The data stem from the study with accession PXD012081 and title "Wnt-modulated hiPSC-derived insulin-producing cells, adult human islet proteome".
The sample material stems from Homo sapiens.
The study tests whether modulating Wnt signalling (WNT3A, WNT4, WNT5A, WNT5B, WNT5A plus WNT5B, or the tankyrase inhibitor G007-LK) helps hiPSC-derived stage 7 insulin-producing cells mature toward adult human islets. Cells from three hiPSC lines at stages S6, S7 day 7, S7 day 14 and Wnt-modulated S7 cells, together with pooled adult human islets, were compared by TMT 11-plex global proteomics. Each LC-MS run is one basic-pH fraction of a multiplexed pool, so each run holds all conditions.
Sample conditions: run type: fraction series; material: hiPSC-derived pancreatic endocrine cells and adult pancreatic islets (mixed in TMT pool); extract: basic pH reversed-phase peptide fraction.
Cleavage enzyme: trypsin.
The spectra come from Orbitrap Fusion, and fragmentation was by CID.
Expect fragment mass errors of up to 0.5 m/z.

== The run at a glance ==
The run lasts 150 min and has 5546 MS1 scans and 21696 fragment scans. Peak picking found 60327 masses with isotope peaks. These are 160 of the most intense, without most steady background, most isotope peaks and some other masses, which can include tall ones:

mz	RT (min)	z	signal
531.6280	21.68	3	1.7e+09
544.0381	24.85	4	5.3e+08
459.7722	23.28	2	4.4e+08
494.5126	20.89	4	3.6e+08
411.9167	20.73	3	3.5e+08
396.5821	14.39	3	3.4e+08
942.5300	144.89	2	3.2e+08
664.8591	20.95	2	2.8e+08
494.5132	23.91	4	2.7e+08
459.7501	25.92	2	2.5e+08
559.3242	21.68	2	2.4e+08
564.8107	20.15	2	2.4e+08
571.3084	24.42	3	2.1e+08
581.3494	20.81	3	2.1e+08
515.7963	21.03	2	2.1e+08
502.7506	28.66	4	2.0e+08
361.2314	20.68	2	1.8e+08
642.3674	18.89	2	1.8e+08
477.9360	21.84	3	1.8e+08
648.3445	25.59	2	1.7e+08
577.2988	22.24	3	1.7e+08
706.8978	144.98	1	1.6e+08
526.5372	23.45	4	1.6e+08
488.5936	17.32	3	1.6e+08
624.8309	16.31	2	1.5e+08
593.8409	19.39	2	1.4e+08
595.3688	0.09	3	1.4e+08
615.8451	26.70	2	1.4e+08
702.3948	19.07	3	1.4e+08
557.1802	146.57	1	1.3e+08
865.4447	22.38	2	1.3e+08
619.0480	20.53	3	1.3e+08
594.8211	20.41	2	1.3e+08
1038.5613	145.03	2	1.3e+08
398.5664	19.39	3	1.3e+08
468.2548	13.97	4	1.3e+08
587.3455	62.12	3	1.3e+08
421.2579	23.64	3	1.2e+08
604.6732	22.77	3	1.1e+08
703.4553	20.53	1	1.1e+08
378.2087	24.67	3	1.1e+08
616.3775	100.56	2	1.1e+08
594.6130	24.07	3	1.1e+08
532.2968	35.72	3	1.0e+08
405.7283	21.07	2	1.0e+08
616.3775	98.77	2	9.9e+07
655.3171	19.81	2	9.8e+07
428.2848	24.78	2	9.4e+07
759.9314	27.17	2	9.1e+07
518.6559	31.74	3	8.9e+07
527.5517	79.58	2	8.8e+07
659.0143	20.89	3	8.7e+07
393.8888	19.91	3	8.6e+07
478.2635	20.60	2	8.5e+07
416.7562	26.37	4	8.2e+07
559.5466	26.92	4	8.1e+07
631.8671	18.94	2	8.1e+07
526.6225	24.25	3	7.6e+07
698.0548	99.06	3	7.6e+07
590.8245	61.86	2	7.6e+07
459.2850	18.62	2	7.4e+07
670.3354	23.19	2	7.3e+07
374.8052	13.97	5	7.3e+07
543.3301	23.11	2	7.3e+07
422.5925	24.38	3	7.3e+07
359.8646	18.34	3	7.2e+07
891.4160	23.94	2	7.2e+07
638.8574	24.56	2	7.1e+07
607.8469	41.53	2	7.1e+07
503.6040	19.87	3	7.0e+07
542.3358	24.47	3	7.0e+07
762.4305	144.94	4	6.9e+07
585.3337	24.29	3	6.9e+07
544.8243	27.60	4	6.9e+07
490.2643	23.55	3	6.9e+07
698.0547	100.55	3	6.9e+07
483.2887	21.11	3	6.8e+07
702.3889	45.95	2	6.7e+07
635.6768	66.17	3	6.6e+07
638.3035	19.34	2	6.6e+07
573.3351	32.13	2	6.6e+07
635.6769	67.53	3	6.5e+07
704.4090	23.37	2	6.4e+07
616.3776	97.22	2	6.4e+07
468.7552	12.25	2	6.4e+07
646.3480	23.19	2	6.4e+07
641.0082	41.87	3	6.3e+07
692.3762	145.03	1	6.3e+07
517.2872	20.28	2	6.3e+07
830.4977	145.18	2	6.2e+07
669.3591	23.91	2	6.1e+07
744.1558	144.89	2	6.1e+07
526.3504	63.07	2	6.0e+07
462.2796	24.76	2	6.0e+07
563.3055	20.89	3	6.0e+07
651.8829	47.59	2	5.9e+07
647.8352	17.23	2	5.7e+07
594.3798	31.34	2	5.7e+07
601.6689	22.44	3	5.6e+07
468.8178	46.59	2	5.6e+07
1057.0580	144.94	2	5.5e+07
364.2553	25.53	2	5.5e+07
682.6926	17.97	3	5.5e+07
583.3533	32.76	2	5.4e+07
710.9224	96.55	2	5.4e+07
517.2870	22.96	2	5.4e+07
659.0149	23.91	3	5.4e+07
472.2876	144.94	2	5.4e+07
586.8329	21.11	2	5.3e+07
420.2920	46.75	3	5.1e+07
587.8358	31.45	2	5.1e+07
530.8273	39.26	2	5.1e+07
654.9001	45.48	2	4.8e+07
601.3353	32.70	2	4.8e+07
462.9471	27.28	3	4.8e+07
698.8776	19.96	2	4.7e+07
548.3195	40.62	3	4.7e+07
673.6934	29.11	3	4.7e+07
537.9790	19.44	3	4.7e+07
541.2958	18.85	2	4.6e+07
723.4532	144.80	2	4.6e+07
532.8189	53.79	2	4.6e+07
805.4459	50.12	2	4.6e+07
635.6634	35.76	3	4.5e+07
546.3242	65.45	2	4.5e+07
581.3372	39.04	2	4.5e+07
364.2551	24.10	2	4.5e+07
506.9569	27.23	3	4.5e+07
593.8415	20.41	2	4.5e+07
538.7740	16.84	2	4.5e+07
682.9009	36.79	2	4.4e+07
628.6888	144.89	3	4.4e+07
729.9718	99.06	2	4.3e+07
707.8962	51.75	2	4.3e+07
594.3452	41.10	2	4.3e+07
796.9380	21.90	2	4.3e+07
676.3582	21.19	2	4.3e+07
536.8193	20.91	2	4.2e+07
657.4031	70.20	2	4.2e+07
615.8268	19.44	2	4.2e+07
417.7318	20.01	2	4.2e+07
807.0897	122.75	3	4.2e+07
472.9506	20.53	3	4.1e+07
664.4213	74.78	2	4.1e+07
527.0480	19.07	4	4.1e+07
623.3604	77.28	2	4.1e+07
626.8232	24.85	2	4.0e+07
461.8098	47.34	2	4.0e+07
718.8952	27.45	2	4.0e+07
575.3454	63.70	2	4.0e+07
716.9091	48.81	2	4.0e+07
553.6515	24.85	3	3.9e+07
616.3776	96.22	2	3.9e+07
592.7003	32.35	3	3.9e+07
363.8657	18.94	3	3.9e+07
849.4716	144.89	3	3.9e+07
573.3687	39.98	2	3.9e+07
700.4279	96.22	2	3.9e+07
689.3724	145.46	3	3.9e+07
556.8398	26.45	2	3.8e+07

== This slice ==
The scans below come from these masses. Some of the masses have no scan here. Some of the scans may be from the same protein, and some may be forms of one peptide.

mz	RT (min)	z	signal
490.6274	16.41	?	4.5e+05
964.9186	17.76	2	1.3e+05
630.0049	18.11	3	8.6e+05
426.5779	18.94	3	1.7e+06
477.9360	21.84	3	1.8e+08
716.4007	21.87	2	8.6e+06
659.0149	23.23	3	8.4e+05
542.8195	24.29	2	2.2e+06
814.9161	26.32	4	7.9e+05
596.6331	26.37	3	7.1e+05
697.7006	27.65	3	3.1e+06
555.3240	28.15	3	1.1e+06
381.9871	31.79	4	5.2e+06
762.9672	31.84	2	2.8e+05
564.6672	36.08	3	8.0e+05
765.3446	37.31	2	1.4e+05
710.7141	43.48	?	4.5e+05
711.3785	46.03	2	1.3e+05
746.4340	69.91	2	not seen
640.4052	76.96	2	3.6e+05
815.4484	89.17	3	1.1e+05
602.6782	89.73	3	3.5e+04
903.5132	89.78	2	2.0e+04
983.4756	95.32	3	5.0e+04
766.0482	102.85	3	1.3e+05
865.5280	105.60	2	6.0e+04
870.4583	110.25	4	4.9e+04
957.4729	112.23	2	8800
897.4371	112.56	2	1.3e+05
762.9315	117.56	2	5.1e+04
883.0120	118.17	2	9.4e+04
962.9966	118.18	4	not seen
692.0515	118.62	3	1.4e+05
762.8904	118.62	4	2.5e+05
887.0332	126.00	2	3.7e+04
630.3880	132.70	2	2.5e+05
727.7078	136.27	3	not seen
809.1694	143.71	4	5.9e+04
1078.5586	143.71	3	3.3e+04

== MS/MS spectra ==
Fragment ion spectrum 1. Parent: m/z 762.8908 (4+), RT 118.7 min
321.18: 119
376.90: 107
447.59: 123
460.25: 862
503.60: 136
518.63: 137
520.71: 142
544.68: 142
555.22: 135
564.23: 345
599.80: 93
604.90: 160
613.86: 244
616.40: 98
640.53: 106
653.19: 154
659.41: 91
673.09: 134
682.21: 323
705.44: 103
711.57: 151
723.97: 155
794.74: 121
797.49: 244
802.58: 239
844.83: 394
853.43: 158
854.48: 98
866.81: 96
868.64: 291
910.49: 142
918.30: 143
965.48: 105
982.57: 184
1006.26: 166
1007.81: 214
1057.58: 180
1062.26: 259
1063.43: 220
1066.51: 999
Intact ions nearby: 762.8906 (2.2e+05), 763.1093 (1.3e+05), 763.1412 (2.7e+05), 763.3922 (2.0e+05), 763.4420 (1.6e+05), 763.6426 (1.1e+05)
Matched peaks: y17++ = 1066.51, y12++ = 802.58, y7+ = 1006.26, b13++ = 853.43, b6+ = 918.30, y13++ = 866.81
Candidate peptides:
1. [TMT6plex]-TTAHYDPATEEFIIHSPDFEAAK[TMT6plex] (probable, 90%)
From: Peroxisomal acyl-coenzyme A oxidase 3 (ACOX3, O15254)

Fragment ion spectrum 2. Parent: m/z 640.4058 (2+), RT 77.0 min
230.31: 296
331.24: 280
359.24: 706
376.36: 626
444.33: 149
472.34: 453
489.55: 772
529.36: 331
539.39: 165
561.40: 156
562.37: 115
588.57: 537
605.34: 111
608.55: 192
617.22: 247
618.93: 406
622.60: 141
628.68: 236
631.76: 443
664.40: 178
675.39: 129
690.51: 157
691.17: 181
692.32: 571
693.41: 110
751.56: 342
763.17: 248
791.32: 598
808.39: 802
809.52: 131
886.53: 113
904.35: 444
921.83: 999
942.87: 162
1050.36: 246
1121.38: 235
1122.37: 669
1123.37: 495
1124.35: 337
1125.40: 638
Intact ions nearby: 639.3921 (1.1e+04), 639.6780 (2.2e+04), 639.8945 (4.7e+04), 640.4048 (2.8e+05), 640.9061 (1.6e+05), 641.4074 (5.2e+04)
Matched peaks: y6+ = 921.83, y5+ = 808.39, y2+ = 489.55, b1+ = 359.24, y1+ = 376.36, b5+ = 791.32, b4+ = 692.32, y3+ = 588.57, b2+ = 472.34, b6+ = 904.35, p-H2O++ = 631.76, y4+ = 751.56, b3+ = 529.36, a1+ = 331.24, a4+ = 664.40, a2+ = 444.33, y5+ 13C = 809.52, b6-H2O+ = 886.53, b4+ 13C = 693.41
Candidate peptides:
1. [TMT6plex]-ELGYVLK[TMT6plex] (secure, 99%)
From: Protein Wnt-7a (WNT7A, O00755)

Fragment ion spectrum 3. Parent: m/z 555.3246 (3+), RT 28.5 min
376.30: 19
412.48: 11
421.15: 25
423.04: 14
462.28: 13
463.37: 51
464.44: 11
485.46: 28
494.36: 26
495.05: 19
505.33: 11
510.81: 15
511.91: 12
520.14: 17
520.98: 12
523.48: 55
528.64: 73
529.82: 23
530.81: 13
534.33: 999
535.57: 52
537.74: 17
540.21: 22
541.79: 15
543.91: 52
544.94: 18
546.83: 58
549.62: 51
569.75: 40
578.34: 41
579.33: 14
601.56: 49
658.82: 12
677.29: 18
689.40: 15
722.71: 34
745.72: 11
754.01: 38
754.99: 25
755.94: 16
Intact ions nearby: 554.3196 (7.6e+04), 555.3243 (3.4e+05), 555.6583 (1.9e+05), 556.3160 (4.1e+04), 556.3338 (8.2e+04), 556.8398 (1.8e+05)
Matched peaks: b8++ = 543.91, y2+ = 463.37, b9++ = 601.56, y3+ = 578.34, b7++ = 494.36, y3+ 13C = 579.33, y2+ 13C = 464.44
Candidate peptides:
1. [TMT6plex]-RGLAVNM[Oxidation]VDSK[TMT6plex] (probable, 90%)
From: ATP-dependent RNA helicase DDX19A (DDX19A, Q9NUU7) (or a close relative)

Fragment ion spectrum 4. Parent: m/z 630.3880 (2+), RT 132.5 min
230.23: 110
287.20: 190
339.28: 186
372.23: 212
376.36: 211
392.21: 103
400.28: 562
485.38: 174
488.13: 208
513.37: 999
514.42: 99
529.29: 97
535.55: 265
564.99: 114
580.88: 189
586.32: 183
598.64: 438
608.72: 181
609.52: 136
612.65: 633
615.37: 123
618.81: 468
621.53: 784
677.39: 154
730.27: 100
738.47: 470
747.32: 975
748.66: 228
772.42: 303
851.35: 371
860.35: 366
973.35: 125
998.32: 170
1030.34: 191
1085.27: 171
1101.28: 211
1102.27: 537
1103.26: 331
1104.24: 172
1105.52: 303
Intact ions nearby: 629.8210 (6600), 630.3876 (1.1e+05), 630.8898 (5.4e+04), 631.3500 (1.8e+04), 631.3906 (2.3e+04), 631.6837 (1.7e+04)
Matched peaks: b3+ = 513.37, y6+ = 747.32, p-H2O++ = 621.53, b2+ = 400.28, b5+ = 738.47, y7+ = 860.35, a2+ = 372.23, b1+ = 287.20, a3+ = 485.38, y3-NH3+ = 392.21, b3+ 13C = 514.42
Candidate peptides:
1. [TMT6plex]-GIIPQLFSR (secure, 99%)
From: Serine/threonine-protein kinase SMG1 (SMG1, Q96Q15)

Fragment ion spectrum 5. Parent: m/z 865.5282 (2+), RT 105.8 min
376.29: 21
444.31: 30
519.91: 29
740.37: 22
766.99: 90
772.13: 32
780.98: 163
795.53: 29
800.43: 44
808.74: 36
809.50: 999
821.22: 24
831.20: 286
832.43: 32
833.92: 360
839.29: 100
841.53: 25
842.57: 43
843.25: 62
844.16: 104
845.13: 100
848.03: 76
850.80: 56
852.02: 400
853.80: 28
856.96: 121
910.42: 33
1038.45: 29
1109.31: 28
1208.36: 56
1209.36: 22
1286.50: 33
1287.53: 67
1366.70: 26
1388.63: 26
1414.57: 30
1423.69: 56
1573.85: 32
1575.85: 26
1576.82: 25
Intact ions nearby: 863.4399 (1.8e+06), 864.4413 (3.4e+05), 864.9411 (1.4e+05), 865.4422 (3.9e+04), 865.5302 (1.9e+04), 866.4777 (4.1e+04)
Matched peaks: b2+ = 444.31, a7+ = 841.53, y1+ = 376.29
Candidate peptides:
1. [TMT6plex]-LTPAGISATEIAK[TMT6plex] (uncertain, 50%)
2. another sequence or form (uncertain, 50%)
From: PR domain zinc finger protein 2 (PRDM2, Q13029), if the peptide is right

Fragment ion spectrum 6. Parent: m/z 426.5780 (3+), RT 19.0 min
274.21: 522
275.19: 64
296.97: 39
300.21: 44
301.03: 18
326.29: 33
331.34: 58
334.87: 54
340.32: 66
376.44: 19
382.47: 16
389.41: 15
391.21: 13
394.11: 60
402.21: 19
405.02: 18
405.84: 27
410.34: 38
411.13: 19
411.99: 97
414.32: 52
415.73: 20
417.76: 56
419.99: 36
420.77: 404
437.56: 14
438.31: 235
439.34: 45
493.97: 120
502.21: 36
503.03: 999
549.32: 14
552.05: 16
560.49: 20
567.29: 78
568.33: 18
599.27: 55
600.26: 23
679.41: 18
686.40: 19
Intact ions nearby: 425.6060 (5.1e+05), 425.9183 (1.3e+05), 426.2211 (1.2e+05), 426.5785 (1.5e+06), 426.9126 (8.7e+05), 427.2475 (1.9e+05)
Matched peaks: b8++ = 503.03, y2+ = 274.21, b2+ = 438.31, b8-H2O++ = 493.97, y8-H2O++ = 411.99, b5++ = 340.32, y5+ = 599.27, b2+ 13C = 439.34, y5++ = 300.21, a2+ = 410.34, y4+ = 502.21, y5+ 13C = 600.26
Candidate peptides:
1. [TMT6plex]-AHPGSPIDVR (secure, 99%)
From: Carboxypeptidase A1 (CPA1, P15085)

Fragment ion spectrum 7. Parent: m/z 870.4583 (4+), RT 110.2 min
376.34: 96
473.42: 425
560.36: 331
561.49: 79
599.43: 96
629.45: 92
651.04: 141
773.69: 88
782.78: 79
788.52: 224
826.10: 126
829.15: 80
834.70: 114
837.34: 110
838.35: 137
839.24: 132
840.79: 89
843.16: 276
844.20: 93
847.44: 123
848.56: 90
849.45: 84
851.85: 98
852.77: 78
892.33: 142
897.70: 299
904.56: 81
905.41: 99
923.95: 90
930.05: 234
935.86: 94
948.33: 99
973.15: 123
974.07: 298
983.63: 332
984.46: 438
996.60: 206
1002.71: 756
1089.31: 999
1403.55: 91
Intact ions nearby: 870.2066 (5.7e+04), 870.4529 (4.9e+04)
Matched peaks: b17++ = 1089.31, b15++ = 984.46, y2+ = 473.42, y3+ = 560.36, y5+ = 788.52, b13++ = 905.41, b14++ = 948.33, y1+ = 376.34, b23++ = 1403.55, y13-H2O++ = 782.78, y3+ 13C = 561.49
Candidate peptides:
1. [TMT6plex]-TAEEM[Oxidation]K[TMT6plex]ATESGAQSAPLPMEGVDISPK[TMT6plex] at M+1 (probable, 90%)
From: Peptidyl-prolyl cis-trans isomerase FKBP4 (FKBP4, Q02790)

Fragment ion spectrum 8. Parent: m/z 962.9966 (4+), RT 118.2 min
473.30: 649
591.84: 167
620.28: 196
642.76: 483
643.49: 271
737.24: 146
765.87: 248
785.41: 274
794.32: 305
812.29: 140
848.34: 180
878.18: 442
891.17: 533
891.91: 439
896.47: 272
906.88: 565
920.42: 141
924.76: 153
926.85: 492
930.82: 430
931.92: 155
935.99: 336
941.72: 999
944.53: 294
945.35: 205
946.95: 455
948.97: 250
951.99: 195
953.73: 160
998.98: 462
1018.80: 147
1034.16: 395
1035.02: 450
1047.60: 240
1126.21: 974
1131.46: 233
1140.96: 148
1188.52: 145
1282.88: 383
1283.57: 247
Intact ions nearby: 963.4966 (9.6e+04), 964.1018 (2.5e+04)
Matched peaks: no assignments
Candidate peptides: no confident match

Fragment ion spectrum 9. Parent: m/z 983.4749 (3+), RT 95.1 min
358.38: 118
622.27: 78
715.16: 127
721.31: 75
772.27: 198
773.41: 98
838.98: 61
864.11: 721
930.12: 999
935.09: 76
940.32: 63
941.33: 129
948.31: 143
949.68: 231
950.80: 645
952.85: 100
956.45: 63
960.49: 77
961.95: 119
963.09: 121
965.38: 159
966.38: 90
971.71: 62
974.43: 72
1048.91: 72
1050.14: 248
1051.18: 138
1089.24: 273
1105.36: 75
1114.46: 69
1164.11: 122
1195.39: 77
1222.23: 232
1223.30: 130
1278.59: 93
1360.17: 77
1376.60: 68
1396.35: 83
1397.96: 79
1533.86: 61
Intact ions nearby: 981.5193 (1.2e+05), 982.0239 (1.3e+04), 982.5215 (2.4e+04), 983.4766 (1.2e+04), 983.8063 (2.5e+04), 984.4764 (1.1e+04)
Matched peaks: y15++ = 864.11, b7-H2O+ or y19++ = 1089.24, b6+ = 1050.14, b8+ = 1222.23, y17++ = 949.68, b4+ = 772.27, b6+ 13C = 1051.18, b8+ 13C = 1223.30, y17-NH3++ or y17-H2O++ = 941.33, y5+ = 715.16, y5++ = 358.38, b4+ 13C = 773.41, y22++ = 1278.59, b5+ = 935.09, y9+ = 1114.46
Candidate peptides:
1. [TMT6plex]-YTYDYDGDGQLQSVAVNDRPTWR (probable, 90%)
From: Teneurin-2 (TENM2, Q9NT68)

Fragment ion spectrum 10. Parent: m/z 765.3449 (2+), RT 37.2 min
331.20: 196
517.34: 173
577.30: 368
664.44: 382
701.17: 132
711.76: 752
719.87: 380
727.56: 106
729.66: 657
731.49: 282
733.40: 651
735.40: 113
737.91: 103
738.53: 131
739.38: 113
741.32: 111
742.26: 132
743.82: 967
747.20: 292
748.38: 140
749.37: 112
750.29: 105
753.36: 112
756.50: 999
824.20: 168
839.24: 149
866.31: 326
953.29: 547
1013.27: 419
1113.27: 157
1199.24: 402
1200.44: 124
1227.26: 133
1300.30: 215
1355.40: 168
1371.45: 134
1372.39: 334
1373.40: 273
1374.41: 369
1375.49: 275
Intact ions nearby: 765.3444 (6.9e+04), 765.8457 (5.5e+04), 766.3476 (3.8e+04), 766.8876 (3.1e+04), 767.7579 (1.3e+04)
Matched peaks: p-H2O++ = 756.50, b5+ = 953.29, y7+ = 1013.27, y8+ = 1199.24, b3+ = 664.44, y4+ = 577.30, y6+ = 866.31, b1+ = 331.20, b2+ = 517.34, b4+ = 824.20, b8+ = 1355.40, b6+ = 1113.27, b7+ = 1227.26, y8+ 13C = 1200.44
Candidate peptides:
1. [TMT6plex]-TWFC[Carbamidomethyl]EC[Carbamidomethyl]NQR (secure, 99%)
From: E3 SUMO-protein ligase ZNF451 (ZNF451, Q9Y4E5)

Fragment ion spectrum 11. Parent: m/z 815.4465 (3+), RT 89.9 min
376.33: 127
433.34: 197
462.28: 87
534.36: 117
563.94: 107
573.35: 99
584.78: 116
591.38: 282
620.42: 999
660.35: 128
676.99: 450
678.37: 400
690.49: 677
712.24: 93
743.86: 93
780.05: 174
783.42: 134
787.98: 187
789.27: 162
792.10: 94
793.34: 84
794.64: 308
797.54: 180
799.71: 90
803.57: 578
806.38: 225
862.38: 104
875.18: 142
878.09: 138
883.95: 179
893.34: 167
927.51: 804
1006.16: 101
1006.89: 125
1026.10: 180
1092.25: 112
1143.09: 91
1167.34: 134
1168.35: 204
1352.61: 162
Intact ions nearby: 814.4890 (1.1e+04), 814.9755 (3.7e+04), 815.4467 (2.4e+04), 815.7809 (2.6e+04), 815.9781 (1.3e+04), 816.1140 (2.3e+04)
Matched peaks: b9++ = 620.42, b15++ = 927.51, b4+ = 690.49, b10++ = 676.99, y5+ = 678.37, y4+ = 591.38, y6+ = 806.38, y2+ = 433.34, b14++ = 883.95, y7+ = 893.34, b10+ = 1352.61, b14-H2O++ = 875.18, y15++ = 878.09, y5-H2O+ or y11++ = 660.35, y1+ = 376.33, b17++ = 1006.89, y3+ = 534.36, b8++ = 563.94, y4-H2O+ = 573.35, b11++ = 712.24, a2+ = 462.28
Candidate peptides:
1. [TMT6plex]-M[Oxidation]LAEPPQNLIAQSQSGTGK[TMT6plex] (secure, 98%)
From: ATP-dependent RNA helicase DDX19A (DDX19A, Q9NUU7) (or a close relative)

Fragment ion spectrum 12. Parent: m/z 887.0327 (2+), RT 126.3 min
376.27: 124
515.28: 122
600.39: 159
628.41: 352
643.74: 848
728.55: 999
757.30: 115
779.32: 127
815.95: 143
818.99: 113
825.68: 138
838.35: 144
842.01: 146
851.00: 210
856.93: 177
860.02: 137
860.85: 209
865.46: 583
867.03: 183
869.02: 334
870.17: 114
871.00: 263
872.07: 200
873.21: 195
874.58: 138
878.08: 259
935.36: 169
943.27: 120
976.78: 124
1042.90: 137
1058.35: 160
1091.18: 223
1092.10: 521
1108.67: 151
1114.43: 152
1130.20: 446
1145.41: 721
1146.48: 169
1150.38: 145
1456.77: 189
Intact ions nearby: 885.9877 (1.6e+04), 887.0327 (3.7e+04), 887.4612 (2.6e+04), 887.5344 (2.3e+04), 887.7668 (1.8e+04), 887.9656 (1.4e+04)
Matched peaks: y11++ = 728.55, y8+ = 1145.41, b4+ = 628.41, p-H2O++ = 878.08, y11+ = 1456.77, y8+ 13C = 1146.48, y6+ = 935.36, a4+ = 600.39, b6+ = 838.35, y1+ = 376.27, b3+ = 515.28
Candidate peptides:
1. [TMT6plex]-SPTLPIYEPGLK[TMT6plex] (secure, 99%)
From: UDP-glucose 6-dehydrogenase (UGDH, O60701)

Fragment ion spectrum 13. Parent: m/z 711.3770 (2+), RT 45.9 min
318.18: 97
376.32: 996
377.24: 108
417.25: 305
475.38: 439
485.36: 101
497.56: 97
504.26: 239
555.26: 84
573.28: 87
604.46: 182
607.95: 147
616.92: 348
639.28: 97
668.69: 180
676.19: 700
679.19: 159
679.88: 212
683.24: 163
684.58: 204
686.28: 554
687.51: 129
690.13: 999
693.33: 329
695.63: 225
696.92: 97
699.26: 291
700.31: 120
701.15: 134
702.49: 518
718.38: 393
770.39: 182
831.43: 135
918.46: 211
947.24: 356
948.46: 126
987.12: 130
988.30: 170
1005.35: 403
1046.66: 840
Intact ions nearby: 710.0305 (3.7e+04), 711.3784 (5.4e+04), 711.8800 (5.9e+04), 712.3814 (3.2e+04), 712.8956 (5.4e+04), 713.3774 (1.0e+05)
Matched peaks: y1+ = 376.32, b9+ = 1046.66, b6-H2O+ = 686.28, p-H2O++ = 702.49, y2+ = 475.38, y7+ = 1005.35, y4+ = 718.38, b8+ = 947.24, y9++ = 616.92, b3+ = 417.25, b4+ = 504.26, y6+ = 918.46, y3+ = 604.46, y5+ = 831.43, y1+ 13C = 377.24, b2+ = 318.18, b5-H2O+ = 573.28
Candidate peptides:
1. [Acetyl]-M[Oxidation]QVSSLNEVK[TMT6plex] (secure, 99%)
From: Nucleolar protein 10 (NOL10, Q9BSC4)

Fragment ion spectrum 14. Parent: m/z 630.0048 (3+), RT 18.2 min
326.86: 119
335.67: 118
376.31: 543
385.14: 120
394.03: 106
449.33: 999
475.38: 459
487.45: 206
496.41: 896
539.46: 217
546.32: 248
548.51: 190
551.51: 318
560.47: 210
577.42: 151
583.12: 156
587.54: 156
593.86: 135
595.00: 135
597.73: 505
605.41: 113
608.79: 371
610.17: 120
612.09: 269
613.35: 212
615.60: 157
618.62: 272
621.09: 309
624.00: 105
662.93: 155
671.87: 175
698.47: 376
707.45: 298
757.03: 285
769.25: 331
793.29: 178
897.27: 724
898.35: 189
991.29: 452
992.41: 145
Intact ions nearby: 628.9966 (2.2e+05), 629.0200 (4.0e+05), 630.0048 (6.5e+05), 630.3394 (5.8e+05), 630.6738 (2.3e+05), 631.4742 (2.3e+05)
Matched peaks: b6++ = 449.33, y7++ = 496.41, b6+ = 897.27, y1+ = 376.31, y2+ = 475.38, y7+ = 991.29, b5+ = 769.25, b11++ = 707.45, b12++ = 757.03, y3+ = 546.32, y8++ = 560.47, b8++ = 548.51, b6+ 13C = 898.35, y5+ = 793.29, b10++ = 671.87, b3+ = 583.12, y7+ 13C = 992.41, b5++ = 385.14, y9++ = 610.17, b4++ = 335.67, p-H2O+++ = 624.00
Candidate peptides:
1. [TMT6plex]-ESHSVQPTC[Carbamidomethyl]SAVK[TMT6plex] (secure, 99%)
From: PR domain zinc finger protein 2 (PRDM2, Q13029)

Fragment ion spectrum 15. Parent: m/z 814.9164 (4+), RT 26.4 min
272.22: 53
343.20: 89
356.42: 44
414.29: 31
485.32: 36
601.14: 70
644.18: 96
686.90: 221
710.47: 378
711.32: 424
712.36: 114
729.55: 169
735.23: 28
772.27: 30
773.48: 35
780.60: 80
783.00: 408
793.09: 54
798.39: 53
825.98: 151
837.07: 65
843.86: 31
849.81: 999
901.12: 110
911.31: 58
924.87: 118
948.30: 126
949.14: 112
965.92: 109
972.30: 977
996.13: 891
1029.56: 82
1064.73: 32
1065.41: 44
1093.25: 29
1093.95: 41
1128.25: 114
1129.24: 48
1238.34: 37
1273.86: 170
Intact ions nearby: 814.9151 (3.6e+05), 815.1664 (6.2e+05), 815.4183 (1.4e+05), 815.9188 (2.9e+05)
Matched peaks: y16++ = 849.81, b25+++ = 972.30, b26+++ = 996.13, y7+ = 711.32, b19+++ = 783.00, b17+++ = 710.47, b16+++ = 686.90, b21++ = 1273.86, b18+++ = 729.55, b20+++ = 825.98, b23+++ = 924.87, y7+ 13C = 712.36, y11+ = 1128.25, b14++ = 901.12, b15++ = 965.92, b15+++ = 644.18, y3+ = 343.20, b16++ = 1029.56, b12++ = 780.60, b14+++ = 601.14, b13++ = 837.07, y9+ = 911.31, y15++ = 793.09, y2+ = 272.22, y7++ = 356.42, b20++ = 1238.34, y5+ = 485.32, y4+ = 414.29
Candidate peptides:
1. [TMT6plex]-K[TMT6plex]RGEAASGSGAELQEQAGC[Carbamidomethyl]EAPEAAAPR (secure, 99%)
From: Protein FAM8A1 (FAM8A1, Q9UBU6)

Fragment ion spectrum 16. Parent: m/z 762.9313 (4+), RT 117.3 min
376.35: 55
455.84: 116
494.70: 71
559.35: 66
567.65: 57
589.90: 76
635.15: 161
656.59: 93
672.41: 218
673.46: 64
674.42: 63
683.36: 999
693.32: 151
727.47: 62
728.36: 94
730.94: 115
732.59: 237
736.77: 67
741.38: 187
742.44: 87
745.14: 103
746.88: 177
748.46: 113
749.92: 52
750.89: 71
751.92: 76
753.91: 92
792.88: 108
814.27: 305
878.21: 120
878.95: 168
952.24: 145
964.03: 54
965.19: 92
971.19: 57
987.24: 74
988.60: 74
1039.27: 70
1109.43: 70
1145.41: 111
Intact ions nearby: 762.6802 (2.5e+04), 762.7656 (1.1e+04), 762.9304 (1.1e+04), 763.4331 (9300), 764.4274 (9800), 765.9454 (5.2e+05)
Matched peaks: y8++ = 683.36, y10++ = 814.27, y9++ = 732.59, b4+ = 672.41, b5-H2O+ = 741.38, y11++ = 878.95, y14+++ = 693.32, y12++ = 952.24, y16++ or b9+ = 1145.41, b12++ or y17+++ = 792.88, b5-H2O+ 13C = 742.44, y14++ = 1039.27, b3+ = 559.35, b4+ 13C = 673.46
Candidate peptides:
1. [TMT6plex]-DTLLSPDSSFEYVPPK[TMT6plex]PK[TMT6plex]PSR at M+1 (probable, 90%)
From: Chromosome-associated kinesin KIF4A (KIF4A, O95239)

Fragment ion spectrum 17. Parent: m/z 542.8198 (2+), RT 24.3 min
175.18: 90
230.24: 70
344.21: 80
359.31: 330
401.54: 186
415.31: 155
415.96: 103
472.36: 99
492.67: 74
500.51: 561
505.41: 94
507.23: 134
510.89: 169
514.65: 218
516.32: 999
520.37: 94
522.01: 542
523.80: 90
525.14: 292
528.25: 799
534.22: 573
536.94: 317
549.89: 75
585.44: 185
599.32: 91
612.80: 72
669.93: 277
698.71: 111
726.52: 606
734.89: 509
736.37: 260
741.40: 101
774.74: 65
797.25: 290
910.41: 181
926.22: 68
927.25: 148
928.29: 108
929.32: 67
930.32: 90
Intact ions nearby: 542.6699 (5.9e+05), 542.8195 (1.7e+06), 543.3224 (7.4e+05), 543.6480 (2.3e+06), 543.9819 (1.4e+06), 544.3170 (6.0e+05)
Matched peaks: b5+ = 726.52, p-H2O++ = 534.22, b3+ = 500.51, y3+ = 359.31, b2+ = 401.54, y5+ = 585.44, b7+ = 910.41, y7+ = 741.40, a3+ = 472.36, y1+ = 175.18, b1+ = 344.21
Candidate peptides:
1. [TMT6plex]-NGVPEALR (secure, 99%)
From: Rab GTPase-activating protein 1 (RABGAP1, Q9Y3P9)

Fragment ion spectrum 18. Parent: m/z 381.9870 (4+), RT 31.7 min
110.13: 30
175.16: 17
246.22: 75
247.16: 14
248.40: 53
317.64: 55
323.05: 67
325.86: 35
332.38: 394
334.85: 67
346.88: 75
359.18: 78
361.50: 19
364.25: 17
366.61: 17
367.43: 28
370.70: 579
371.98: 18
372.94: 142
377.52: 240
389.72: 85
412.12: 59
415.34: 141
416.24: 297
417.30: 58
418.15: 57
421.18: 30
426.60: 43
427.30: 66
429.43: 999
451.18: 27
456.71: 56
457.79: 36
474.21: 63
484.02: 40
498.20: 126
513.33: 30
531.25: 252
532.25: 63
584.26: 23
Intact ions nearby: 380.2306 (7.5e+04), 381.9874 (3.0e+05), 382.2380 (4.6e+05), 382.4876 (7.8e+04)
Matched peaks: y6+++ = 332.38, b3+ = 531.25, p-H2O++++ = 377.52, y6++ = 498.20, y8+++ = 389.72, b1+ = 359.18, b2+ = 474.21, immonium H = 110.13
Candidate peptides:
1. [TMT6plex]-EDGLVLHK[TMT6plex]R (probable, 95%)
From: tRNA dimethylallyltransferase (TRIT1, Q9H3H1)

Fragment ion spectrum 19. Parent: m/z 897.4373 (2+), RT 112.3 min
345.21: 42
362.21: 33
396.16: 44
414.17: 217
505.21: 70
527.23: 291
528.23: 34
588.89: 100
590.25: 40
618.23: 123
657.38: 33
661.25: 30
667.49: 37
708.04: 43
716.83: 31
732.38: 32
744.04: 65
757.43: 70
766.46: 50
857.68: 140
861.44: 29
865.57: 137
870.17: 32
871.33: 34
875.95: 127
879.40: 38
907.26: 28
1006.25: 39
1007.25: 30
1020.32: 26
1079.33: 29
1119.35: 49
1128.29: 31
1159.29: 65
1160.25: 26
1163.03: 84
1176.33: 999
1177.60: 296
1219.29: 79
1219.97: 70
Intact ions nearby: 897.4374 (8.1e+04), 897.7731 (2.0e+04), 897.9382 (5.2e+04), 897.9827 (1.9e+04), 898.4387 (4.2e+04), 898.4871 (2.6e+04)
Matched peaks: no assignments
Candidate peptides: none found

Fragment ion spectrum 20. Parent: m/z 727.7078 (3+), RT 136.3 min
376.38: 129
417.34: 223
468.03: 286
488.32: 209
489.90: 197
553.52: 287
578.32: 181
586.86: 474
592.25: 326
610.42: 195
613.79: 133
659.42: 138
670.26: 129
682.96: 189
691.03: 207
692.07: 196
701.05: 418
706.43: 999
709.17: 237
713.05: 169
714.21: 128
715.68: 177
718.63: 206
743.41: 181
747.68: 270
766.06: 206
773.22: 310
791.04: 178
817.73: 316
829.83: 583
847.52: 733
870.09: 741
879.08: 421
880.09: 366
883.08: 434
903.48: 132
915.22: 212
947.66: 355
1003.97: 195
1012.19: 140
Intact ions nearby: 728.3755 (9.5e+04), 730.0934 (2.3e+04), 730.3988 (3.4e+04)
Matched peaks: b13++ = 847.52, b14++ = 883.08, b15++ = 947.66, b8++ = 553.52, y3+ = 417.34, y4+ = 488.32, b16++ = 1003.97, b5+ = 743.41, b12++ = 791.04
Candidate peptides:
1. [TMT6plex]-LTDLASQM[Oxidation]AEM[Oxidation]QLAELR (uncertain, 60%)
2. another sequence or form (uncertain, 40%)
From: SPATS2-like protein (SPATS2L, Q9NUQ6), if the peptide is right

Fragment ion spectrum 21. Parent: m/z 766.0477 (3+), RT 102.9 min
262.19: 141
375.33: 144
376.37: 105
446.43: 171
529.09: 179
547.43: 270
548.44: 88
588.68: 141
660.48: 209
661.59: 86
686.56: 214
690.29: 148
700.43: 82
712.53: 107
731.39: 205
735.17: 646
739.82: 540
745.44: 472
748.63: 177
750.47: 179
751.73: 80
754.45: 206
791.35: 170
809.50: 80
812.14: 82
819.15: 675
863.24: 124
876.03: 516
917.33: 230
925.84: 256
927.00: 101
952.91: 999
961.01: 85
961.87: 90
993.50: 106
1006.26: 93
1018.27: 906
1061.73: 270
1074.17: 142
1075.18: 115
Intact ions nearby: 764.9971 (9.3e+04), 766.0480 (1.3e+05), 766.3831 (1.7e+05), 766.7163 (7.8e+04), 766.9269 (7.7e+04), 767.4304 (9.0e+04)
Matched peaks: b17++ = 1018.27, b13++ = 819.15, a5+ = 745.44, y5+ = 547.43, b18++ = 1061.73, y6+ = 660.48, y4+ = 446.43, y3+ = 375.33, b9++ = 588.68, y2+ = 262.19, b16++ = 961.87, y5+ 13C = 548.44
Candidate peptides:
1. [TMT6plex]-NLSNDDSVTDSQMLTAISR (probable, 90%)
From: Ubiquitin carboxyl-terminal hydrolase 35 (USP35, Q9P2H5)

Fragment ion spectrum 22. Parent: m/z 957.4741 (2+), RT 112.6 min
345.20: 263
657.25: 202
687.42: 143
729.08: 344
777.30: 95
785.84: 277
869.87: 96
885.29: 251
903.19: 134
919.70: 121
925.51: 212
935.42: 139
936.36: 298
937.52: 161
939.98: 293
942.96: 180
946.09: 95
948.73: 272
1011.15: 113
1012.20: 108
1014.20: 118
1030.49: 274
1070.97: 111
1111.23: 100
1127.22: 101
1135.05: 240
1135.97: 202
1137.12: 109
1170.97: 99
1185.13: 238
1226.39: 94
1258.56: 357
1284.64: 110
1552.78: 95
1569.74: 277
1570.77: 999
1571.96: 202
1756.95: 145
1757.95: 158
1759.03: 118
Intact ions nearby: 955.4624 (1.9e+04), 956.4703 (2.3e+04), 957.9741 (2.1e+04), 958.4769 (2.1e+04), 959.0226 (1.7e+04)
Matched peaks: y15++ = 785.84, y15+ = 1569.74, p-H2O++ = 948.73, b1+ = 345.20, b7-H2O+ = 885.29, b5+ = 657.25, b7+ = 903.19, y15-NH3+ = 1552.78, y7+ = 777.30
Candidate peptides:
1. [TMT6plex]-DPGTGFVFSC[Carbamidomethyl]LSGQGR (probable, 90%)
From: Paladin (PALD1, Q9ULE6)

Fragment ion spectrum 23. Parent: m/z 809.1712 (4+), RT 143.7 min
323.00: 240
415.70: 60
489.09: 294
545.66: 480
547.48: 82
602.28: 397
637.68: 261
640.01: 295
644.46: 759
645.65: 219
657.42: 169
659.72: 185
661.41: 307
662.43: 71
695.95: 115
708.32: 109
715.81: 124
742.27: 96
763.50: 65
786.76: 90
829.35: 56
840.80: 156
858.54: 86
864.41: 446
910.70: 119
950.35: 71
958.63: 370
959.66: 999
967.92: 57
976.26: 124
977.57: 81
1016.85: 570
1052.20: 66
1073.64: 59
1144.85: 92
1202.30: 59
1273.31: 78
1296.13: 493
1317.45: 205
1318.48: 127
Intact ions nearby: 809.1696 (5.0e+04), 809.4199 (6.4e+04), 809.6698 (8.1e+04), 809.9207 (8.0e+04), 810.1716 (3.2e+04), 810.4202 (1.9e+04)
Matched peaks: y4+ = 644.46, y18++ = 1016.85, b23++ = 1296.13, b8++ = 545.66, b7-H2O+ or y17++ = 958.63, b4+ = 661.41, y17+++ = 640.01, b7++ = 489.09, y4++ = 323.00, y4+ 13C = 645.65, y19+++ or y5+ = 715.81, y16++ = 910.70, b20++ = 1144.85, y6+ = 786.76, y23+++ = 858.54, y3+ = 547.48, b4+ 13C = 662.43, b6+ = 829.35
Candidate peptides:
1. [TMT6plex]-ASC[Carbamidomethyl]LPAM[Oxidation]LLDPPPGSHVIDAC[Carbamidomethyl]AAPGNK[TMT6plex] (probable, 90%)
From: 28S rRNA (cytosine-C(5))-methyltransferase (NSUN5, Q96P11)

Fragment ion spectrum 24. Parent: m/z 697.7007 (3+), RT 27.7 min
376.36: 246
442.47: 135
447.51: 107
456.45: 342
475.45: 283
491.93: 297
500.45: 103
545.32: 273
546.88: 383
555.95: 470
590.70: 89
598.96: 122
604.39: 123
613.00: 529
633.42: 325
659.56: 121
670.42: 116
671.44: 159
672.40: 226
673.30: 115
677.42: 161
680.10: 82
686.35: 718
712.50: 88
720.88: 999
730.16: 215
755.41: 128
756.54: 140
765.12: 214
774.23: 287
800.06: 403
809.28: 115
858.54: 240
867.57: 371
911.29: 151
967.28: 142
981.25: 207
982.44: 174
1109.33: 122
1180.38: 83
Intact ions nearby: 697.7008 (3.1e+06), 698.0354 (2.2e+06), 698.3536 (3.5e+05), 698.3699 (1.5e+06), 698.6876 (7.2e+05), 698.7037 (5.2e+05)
Matched peaks: b10++ = 686.35, b9++ = 613.00, b13-H2O++ = 800.06, y6+ = 867.57, b6++ = 456.45, y4+ = 633.42, y12++ or b5+ = 774.23, y2+ = 475.45, b3+ = 545.32, y1+ = 376.36, b14++ = 858.54, b11++ = 730.16, b10-H2O++ = 677.42, b6+ = 911.29, b5-H2O+ = 756.54, y10++ = 659.56, b13++ = 809.28, y9++ = 590.70
Candidate peptides:
1. [TMT6plex]-EADQTHAQNFSSAVK[TMT6plex] (secure, 99%)
From: Transmembrane protein 201 (TMEM201, Q5SNT2)

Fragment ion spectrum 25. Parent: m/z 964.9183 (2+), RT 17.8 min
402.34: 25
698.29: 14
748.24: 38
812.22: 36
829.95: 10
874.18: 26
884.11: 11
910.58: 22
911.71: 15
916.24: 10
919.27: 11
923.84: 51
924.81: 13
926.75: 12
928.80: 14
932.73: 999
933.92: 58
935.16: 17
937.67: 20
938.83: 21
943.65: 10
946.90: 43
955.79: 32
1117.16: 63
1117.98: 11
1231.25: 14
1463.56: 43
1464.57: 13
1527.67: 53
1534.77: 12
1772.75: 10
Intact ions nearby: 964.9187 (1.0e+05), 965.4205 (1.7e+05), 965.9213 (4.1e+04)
Matched peaks: y13+ = 1527.67, y6+ = 812.22, p-H2O++ = 955.79, b2+ = 402.34, b5+ = 698.29
Candidate peptides:
1. [TMT6plex]-TAPQASGC[Carbamidomethyl]DLM[Oxidation]C[Carbamidomethyl]C[Carbamidomethyl]GR (uncertain, 60%)
2. another sequence or form (uncertain, 40%)
From: Protein Wnt-7a (WNT7A, O00755), if the peptide is right

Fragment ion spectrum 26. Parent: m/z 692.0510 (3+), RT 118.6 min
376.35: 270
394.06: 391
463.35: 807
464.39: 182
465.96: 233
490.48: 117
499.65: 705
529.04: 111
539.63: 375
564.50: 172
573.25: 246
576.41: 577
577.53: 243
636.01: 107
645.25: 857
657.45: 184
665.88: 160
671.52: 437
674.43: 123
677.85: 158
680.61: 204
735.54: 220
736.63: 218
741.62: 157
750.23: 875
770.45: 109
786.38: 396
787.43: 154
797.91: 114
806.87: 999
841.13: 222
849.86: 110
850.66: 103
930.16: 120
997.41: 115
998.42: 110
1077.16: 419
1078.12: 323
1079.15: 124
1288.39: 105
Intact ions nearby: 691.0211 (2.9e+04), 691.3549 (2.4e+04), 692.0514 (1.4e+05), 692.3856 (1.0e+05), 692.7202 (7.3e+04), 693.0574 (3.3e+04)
Matched peaks: b12++ = 806.87, b11++ = 750.23, b9++ = 645.25, y2+ = 463.35, y7++ = 499.65, y3+ = 576.41, y5+ = 786.38, y5++ = 394.06, b7++ = 539.63, y1+ = 376.35, y8++ = 573.25, y3+ 13C = 577.53, b6++ = 465.96, b13-H2O++ = 841.13, y2+ 13C = 464.39, y5+ 13C = 787.43, y7-H2O++ = 490.48, y7+ = 997.41, b12-NH3++ or b12-H2O++ = 797.91, b13++ = 849.86, b9-H2O++ = 636.01
Candidate peptides:
1. [TMT6plex]-HFEGTEFPNPLISK[TMT6plex] (probable, 90%)
From: GON-4-like protein (GON4L, Q3T8J9)

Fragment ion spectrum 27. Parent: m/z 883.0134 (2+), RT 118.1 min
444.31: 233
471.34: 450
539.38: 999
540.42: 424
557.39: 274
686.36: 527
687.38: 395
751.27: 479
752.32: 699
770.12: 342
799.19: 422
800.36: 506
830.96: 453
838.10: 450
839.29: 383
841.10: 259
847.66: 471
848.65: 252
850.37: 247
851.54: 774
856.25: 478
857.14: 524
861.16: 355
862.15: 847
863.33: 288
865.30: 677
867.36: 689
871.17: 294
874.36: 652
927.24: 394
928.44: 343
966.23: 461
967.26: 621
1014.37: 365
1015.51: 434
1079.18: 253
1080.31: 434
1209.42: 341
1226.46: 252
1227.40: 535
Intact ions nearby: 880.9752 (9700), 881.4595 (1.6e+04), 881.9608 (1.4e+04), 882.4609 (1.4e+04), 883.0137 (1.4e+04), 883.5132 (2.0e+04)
Matched peaks: b4+ = 686.36, y4+ = 751.27, b6+ = 856.25, y7+ = 966.23, y5+ = 838.10, b5+ = 799.19, b7+ = 927.24, b8+ = 1014.37, b3+ = 557.39, y8+ = 1079.18, b10+ = 1226.46, b2+ = 444.31
Candidate peptides:
1. [TMT6plex]-TLLELGASPDYK[TMT6plex] (secure, 99%)
From: SH3 and multiple ankyrin repeat domains protein 2 (SHANK2, Q9UPX8)

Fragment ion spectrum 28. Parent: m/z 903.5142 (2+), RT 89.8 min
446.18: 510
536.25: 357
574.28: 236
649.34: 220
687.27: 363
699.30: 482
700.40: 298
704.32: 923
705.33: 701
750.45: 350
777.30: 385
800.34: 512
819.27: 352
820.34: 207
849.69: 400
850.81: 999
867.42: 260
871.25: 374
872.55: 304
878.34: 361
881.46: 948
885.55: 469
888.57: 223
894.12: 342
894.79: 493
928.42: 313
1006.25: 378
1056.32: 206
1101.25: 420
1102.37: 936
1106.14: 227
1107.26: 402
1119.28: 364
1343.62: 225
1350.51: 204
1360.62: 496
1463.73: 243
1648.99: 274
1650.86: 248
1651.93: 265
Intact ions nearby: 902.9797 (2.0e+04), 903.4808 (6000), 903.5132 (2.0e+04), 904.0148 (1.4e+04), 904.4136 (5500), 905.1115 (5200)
Matched peaks: b5+ = 800.34, b2+ = 446.18, y9+ = 1360.62, y6+ = 1006.25, b4+ = 687.27, y5+ = 878.34, y2+ = 536.25, y4+ = 750.45, p-H2O++ = 894.12, b6+ = 928.42, b3+ = 574.28, y9-NH3+ = 1343.62, y3+ = 649.34, b7+ = 1056.32
Candidate peptides:
1. [TMT6plex]-TDQLLQQTIC[Carbamidomethyl]K[TMT6plex] (secure, 99%)
From: ATP-binding cassette sub-family C member 10 (ABCC10, Q5T3U5)

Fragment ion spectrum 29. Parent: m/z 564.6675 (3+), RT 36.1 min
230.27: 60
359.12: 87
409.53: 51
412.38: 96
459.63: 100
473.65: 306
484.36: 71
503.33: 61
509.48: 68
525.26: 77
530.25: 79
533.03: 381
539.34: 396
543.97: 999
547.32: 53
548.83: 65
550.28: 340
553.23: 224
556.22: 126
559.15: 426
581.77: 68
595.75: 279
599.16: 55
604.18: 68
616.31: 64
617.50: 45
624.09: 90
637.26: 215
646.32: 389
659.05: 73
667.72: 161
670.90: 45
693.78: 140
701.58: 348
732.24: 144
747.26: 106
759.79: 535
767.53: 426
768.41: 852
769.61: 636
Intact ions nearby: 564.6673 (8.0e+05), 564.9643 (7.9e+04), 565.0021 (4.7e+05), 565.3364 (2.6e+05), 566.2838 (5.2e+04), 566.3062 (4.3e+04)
Matched peaks: b9++ = 759.79, b7++ = 646.32, b4++ = 473.65, b6++ = 595.75, b7-H2O++ or b7-NH3++ = 637.26, y9++ = 667.72, b8-H2O++ or b8-NH3++ = 693.78, y6+ = 747.26, b1+ = 359.12, y5+ = 616.31, y4+ = 503.33, b3++ = 409.53
Candidate peptides:
1. [TMT6plex]-EK[TMT6plex]TQMITINR (secure, 99%)
From: Cell division cycle and apoptosis regulator protein 1 (CCAR1, Q8IX12)

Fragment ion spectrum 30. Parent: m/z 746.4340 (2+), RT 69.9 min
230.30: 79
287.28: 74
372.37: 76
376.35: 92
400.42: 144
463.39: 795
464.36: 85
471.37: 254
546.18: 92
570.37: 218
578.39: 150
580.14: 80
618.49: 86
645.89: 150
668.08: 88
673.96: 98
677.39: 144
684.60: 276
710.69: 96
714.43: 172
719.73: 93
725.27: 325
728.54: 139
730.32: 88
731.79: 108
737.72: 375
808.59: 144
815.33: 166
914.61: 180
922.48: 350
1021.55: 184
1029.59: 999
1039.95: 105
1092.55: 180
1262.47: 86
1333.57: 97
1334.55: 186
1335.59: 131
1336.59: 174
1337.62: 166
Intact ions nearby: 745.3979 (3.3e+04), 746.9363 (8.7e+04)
Matched peaks: b8+ = 1029.59, y2+ = 463.39, p-H2O++ = 737.72, y6+ = 922.48, b5+ = 684.60, b3+ = 471.37, b4+ = 570.37, y7+ = 1021.55, y8+ = 1092.55, b7+ = 914.61, y3+ = 578.39, y5+ = 808.59, y4+ = 677.39, b2+ = 400.42, y1+ = 376.35, y2+ 13C = 464.36, a2+ = 372.37, b1+ = 287.28
Candidate peptides:
1. [TMT6plex]-GLAVNMVDSK[TMT6plex] (secure, 99%)
From: ATP-dependent RNA helicase DDX19A (DDX19A, Q9NUU7) (or a close relative)

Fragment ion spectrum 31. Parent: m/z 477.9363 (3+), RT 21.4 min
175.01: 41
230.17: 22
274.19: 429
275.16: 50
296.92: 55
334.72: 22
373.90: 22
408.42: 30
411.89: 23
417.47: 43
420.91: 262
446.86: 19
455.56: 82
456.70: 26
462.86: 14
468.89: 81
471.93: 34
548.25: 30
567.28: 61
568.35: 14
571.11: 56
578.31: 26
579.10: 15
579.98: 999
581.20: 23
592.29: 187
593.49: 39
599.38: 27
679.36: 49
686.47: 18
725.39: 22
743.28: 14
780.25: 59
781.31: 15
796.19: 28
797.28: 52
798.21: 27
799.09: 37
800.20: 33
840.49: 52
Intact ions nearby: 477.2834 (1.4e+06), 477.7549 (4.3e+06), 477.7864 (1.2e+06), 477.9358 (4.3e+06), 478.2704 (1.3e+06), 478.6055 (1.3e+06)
Against scan 6, the neutral mass is about 154.07 Da heavier. Recurring here: that scan's y2+ and y5+. Shifted by that mass, divided by the ion's charge: that scan's b2+ to 592.29 (b4+ here), b5++ to 417.47 (b7++ here), b8++ to 579.98 (b10++ here).
Matched peaks: b10++ = 579.98, y2+ = 274.19, y8++ = 420.91, b4+ = 592.29, y8+ = 840.49, b7++ = 417.47, y5+ = 599.38, y6-H2O++ = 334.72, y7-H2O+ = 725.39, b6++ = 373.90, y6+ = 686.47
Candidate peptides:
1. [TMT6plex]-GPAHPGSPIDVR (secure, 99%)
From: Carboxypeptidase A1 (CPA1, P15085)

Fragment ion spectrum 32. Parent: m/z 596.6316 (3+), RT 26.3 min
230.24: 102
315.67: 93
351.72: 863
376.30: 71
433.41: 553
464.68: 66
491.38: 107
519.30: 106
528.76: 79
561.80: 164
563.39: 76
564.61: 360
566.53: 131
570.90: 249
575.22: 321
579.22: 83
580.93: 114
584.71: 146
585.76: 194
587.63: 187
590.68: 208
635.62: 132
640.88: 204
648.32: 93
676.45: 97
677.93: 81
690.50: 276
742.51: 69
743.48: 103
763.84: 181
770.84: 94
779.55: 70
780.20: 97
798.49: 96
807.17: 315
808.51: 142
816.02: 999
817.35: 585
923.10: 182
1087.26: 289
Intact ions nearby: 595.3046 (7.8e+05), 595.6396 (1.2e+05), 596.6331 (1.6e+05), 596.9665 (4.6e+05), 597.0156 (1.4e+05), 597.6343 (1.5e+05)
Matched peaks: y5++ = 433.41, b9++ = 807.17, b7++ = 690.50, y7++ = 570.90, p-H2O+++ = 590.68, b6++ = 640.88, b8++ = 763.84, y7-H2O++ = 561.80, b4+ = 808.51, y8++ = 635.62, b2+ = 519.30, b9-H2O++ = 798.49, b3+ = 648.32
Candidate peptides:
1. [TMT6plex]-C[Carbamidomethyl]EEC[Carbamidomethyl]DK[TMT6plex]VFSR (secure, 99%)
From: Zinc finger protein 600 (ZNF600, Q6ZNG1) (or a close relative)

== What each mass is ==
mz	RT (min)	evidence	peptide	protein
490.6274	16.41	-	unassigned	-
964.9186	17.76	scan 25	[TMT6plex]-TAPQASGC[Carbamidomethyl]DLM[Oxidation]C[Carbamidomethyl]C[Carbamidomethyl]GR (uncertain)	WNT7A, if the peptide is right
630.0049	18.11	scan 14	[TMT6plex]-ESHSVQPTC[Carbamidomethyl]SAVK[TMT6plex]	PRDM2
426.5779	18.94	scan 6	[TMT6plex]-AHPGSPIDVR	CPA1
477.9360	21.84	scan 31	[TMT6plex]-GPAHPGSPIDVR	CPA1
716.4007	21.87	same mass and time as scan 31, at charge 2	[TMT6plex]-GPAHPGSPIDVR	CPA1
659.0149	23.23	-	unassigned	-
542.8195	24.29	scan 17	[TMT6plex]-NGVPEALR	RABGAP1
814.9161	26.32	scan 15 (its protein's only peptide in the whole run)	[TMT6plex]-K[TMT6plex]RGEAASGSGAELQEQAGC[Carbamidomethyl]EAPEAAAPR	FAM8A1 (rests on one peptide)
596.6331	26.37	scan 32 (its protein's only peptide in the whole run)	[TMT6plex]-C[Carbamidomethyl]EEC[Carbamidomethyl]DK[TMT6plex]VFSR	ZNF600 (or a close relative) (rests on one peptide)
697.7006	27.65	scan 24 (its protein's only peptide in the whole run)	[TMT6plex]-EADQTHAQNFSSAVK[TMT6plex]	TMEM201 (rests on one peptide)
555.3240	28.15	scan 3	[TMT6plex]-RGLAVNM[Oxidation]VDSK[TMT6plex]	DDX19A (or a close relative)
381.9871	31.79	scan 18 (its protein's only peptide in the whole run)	[TMT6plex]-EDGLVLHK[TMT6plex]R	TRIT1 (rests on one peptide)
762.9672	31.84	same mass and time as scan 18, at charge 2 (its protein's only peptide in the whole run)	[TMT6plex]-EDGLVLHK[TMT6plex]R	TRIT1 (rests on one peptide)
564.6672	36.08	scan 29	[TMT6plex]-EK[TMT6plex]TQMITINR	CCAR1
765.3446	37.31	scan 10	[TMT6plex]-TWFC[Carbamidomethyl]EC[Carbamidomethyl]NQR	ZNF451
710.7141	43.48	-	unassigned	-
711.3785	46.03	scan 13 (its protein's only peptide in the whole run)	[Acetyl]-M[Oxidation]QVSSLNEVK[TMT6plex]	NOL10 (rests on one peptide)
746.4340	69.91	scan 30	[TMT6plex]-GLAVNMVDSK[TMT6plex]	DDX19A (or a close relative)
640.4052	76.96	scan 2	[TMT6plex]-ELGYVLK[TMT6plex]	WNT7A
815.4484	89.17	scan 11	[TMT6plex]-M[Oxidation]LAEPPQNLIAQSQSGTGK[TMT6plex]	DDX19A (or a close relative)
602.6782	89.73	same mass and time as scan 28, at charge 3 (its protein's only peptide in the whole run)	[TMT6plex]-TDQLLQQTIC[Carbamidomethyl]K[TMT6plex]	ABCC10 (rests on one peptide)
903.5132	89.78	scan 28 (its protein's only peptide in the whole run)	[TMT6plex]-TDQLLQQTIC[Carbamidomethyl]K[TMT6plex]	ABCC10 (rests on one peptide)
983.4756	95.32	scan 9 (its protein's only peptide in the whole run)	[TMT6plex]-YTYDYDGDGQLQSVAVNDRPTWR	TENM2 (rests on one peptide)
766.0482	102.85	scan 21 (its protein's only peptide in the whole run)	[TMT6plex]-NLSNDDSVTDSQMLTAISR	USP35 (rests on one peptide)
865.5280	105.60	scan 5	[TMT6plex]-LTPAGISATEIAK[TMT6plex] (only a guess)	PRDM2, if the peptide is right
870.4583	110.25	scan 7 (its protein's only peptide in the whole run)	[TMT6plex]-TAEEM[Oxidation]K[TMT6plex]ATESGAQSAPLPMEGVDISPK[TMT6plex] at M+1	FKBP4 (rests on one peptide)
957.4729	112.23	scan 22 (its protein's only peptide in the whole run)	[TMT6plex]-DPGTGFVFSC[Carbamidomethyl]LSGQGR	PALD1 (rests on one peptide)
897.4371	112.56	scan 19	unassigned	-
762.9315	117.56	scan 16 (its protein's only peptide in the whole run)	[TMT6plex]-DTLLSPDSSFEYVPPK[TMT6plex]PK[TMT6plex]PSR at M+1	KIF4A (rests on one peptide)
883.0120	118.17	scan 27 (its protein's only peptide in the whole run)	[TMT6plex]-TLLELGASPDYK[TMT6plex]	SHANK2 (rests on one peptide)
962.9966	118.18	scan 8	unassigned	-
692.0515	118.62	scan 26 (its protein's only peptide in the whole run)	[TMT6plex]-HFEGTEFPNPLISK[TMT6plex]	GON4L (rests on one peptide)
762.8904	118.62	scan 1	[TMT6plex]-TTAHYDPATEEFIIHSPDFEAAK[TMT6plex]	ACOX3
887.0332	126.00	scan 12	[TMT6plex]-SPTLPIYEPGLK[TMT6plex]	UGDH
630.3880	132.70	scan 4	[TMT6plex]-GIIPQLFSR	SMG1
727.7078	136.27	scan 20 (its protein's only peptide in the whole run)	[TMT6plex]-LTDLASQM[Oxidation]AEM[Oxidation]QLAELR (uncertain)	SPATS2L, if the peptide is right (rests on one peptide)
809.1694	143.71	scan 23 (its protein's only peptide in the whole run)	[TMT6plex]-ASC[Carbamidomethyl]LPAM[Oxidation]LLDPPPGSHVIDAC[Carbamidomethyl]AAPGNK[TMT6plex]	NSUN5 (rests on one peptide)
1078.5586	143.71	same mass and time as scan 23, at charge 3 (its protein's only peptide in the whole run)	[TMT6plex]-ASC[Carbamidomethyl]LPAM[Oxidation]LLDPPPGSHVIDAC[Carbamidomethyl]AAPGNK[TMT6plex]	NSUN5 (rests on one peptide)

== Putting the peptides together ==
- Scans 3, 11 and 30: 3 peptides of ATP-dependent RNA helicase DDX19A (DDX19A, Q9NUU7). These scans cover residues 125-143 and 435-445 of its 478 residues. Each could also come from a close relative.
- Scans 6 and 31: 2 peptides of Carboxypeptidase A1 (CPA1, P15085). These scans cover residues 55-66 of its 419 residues.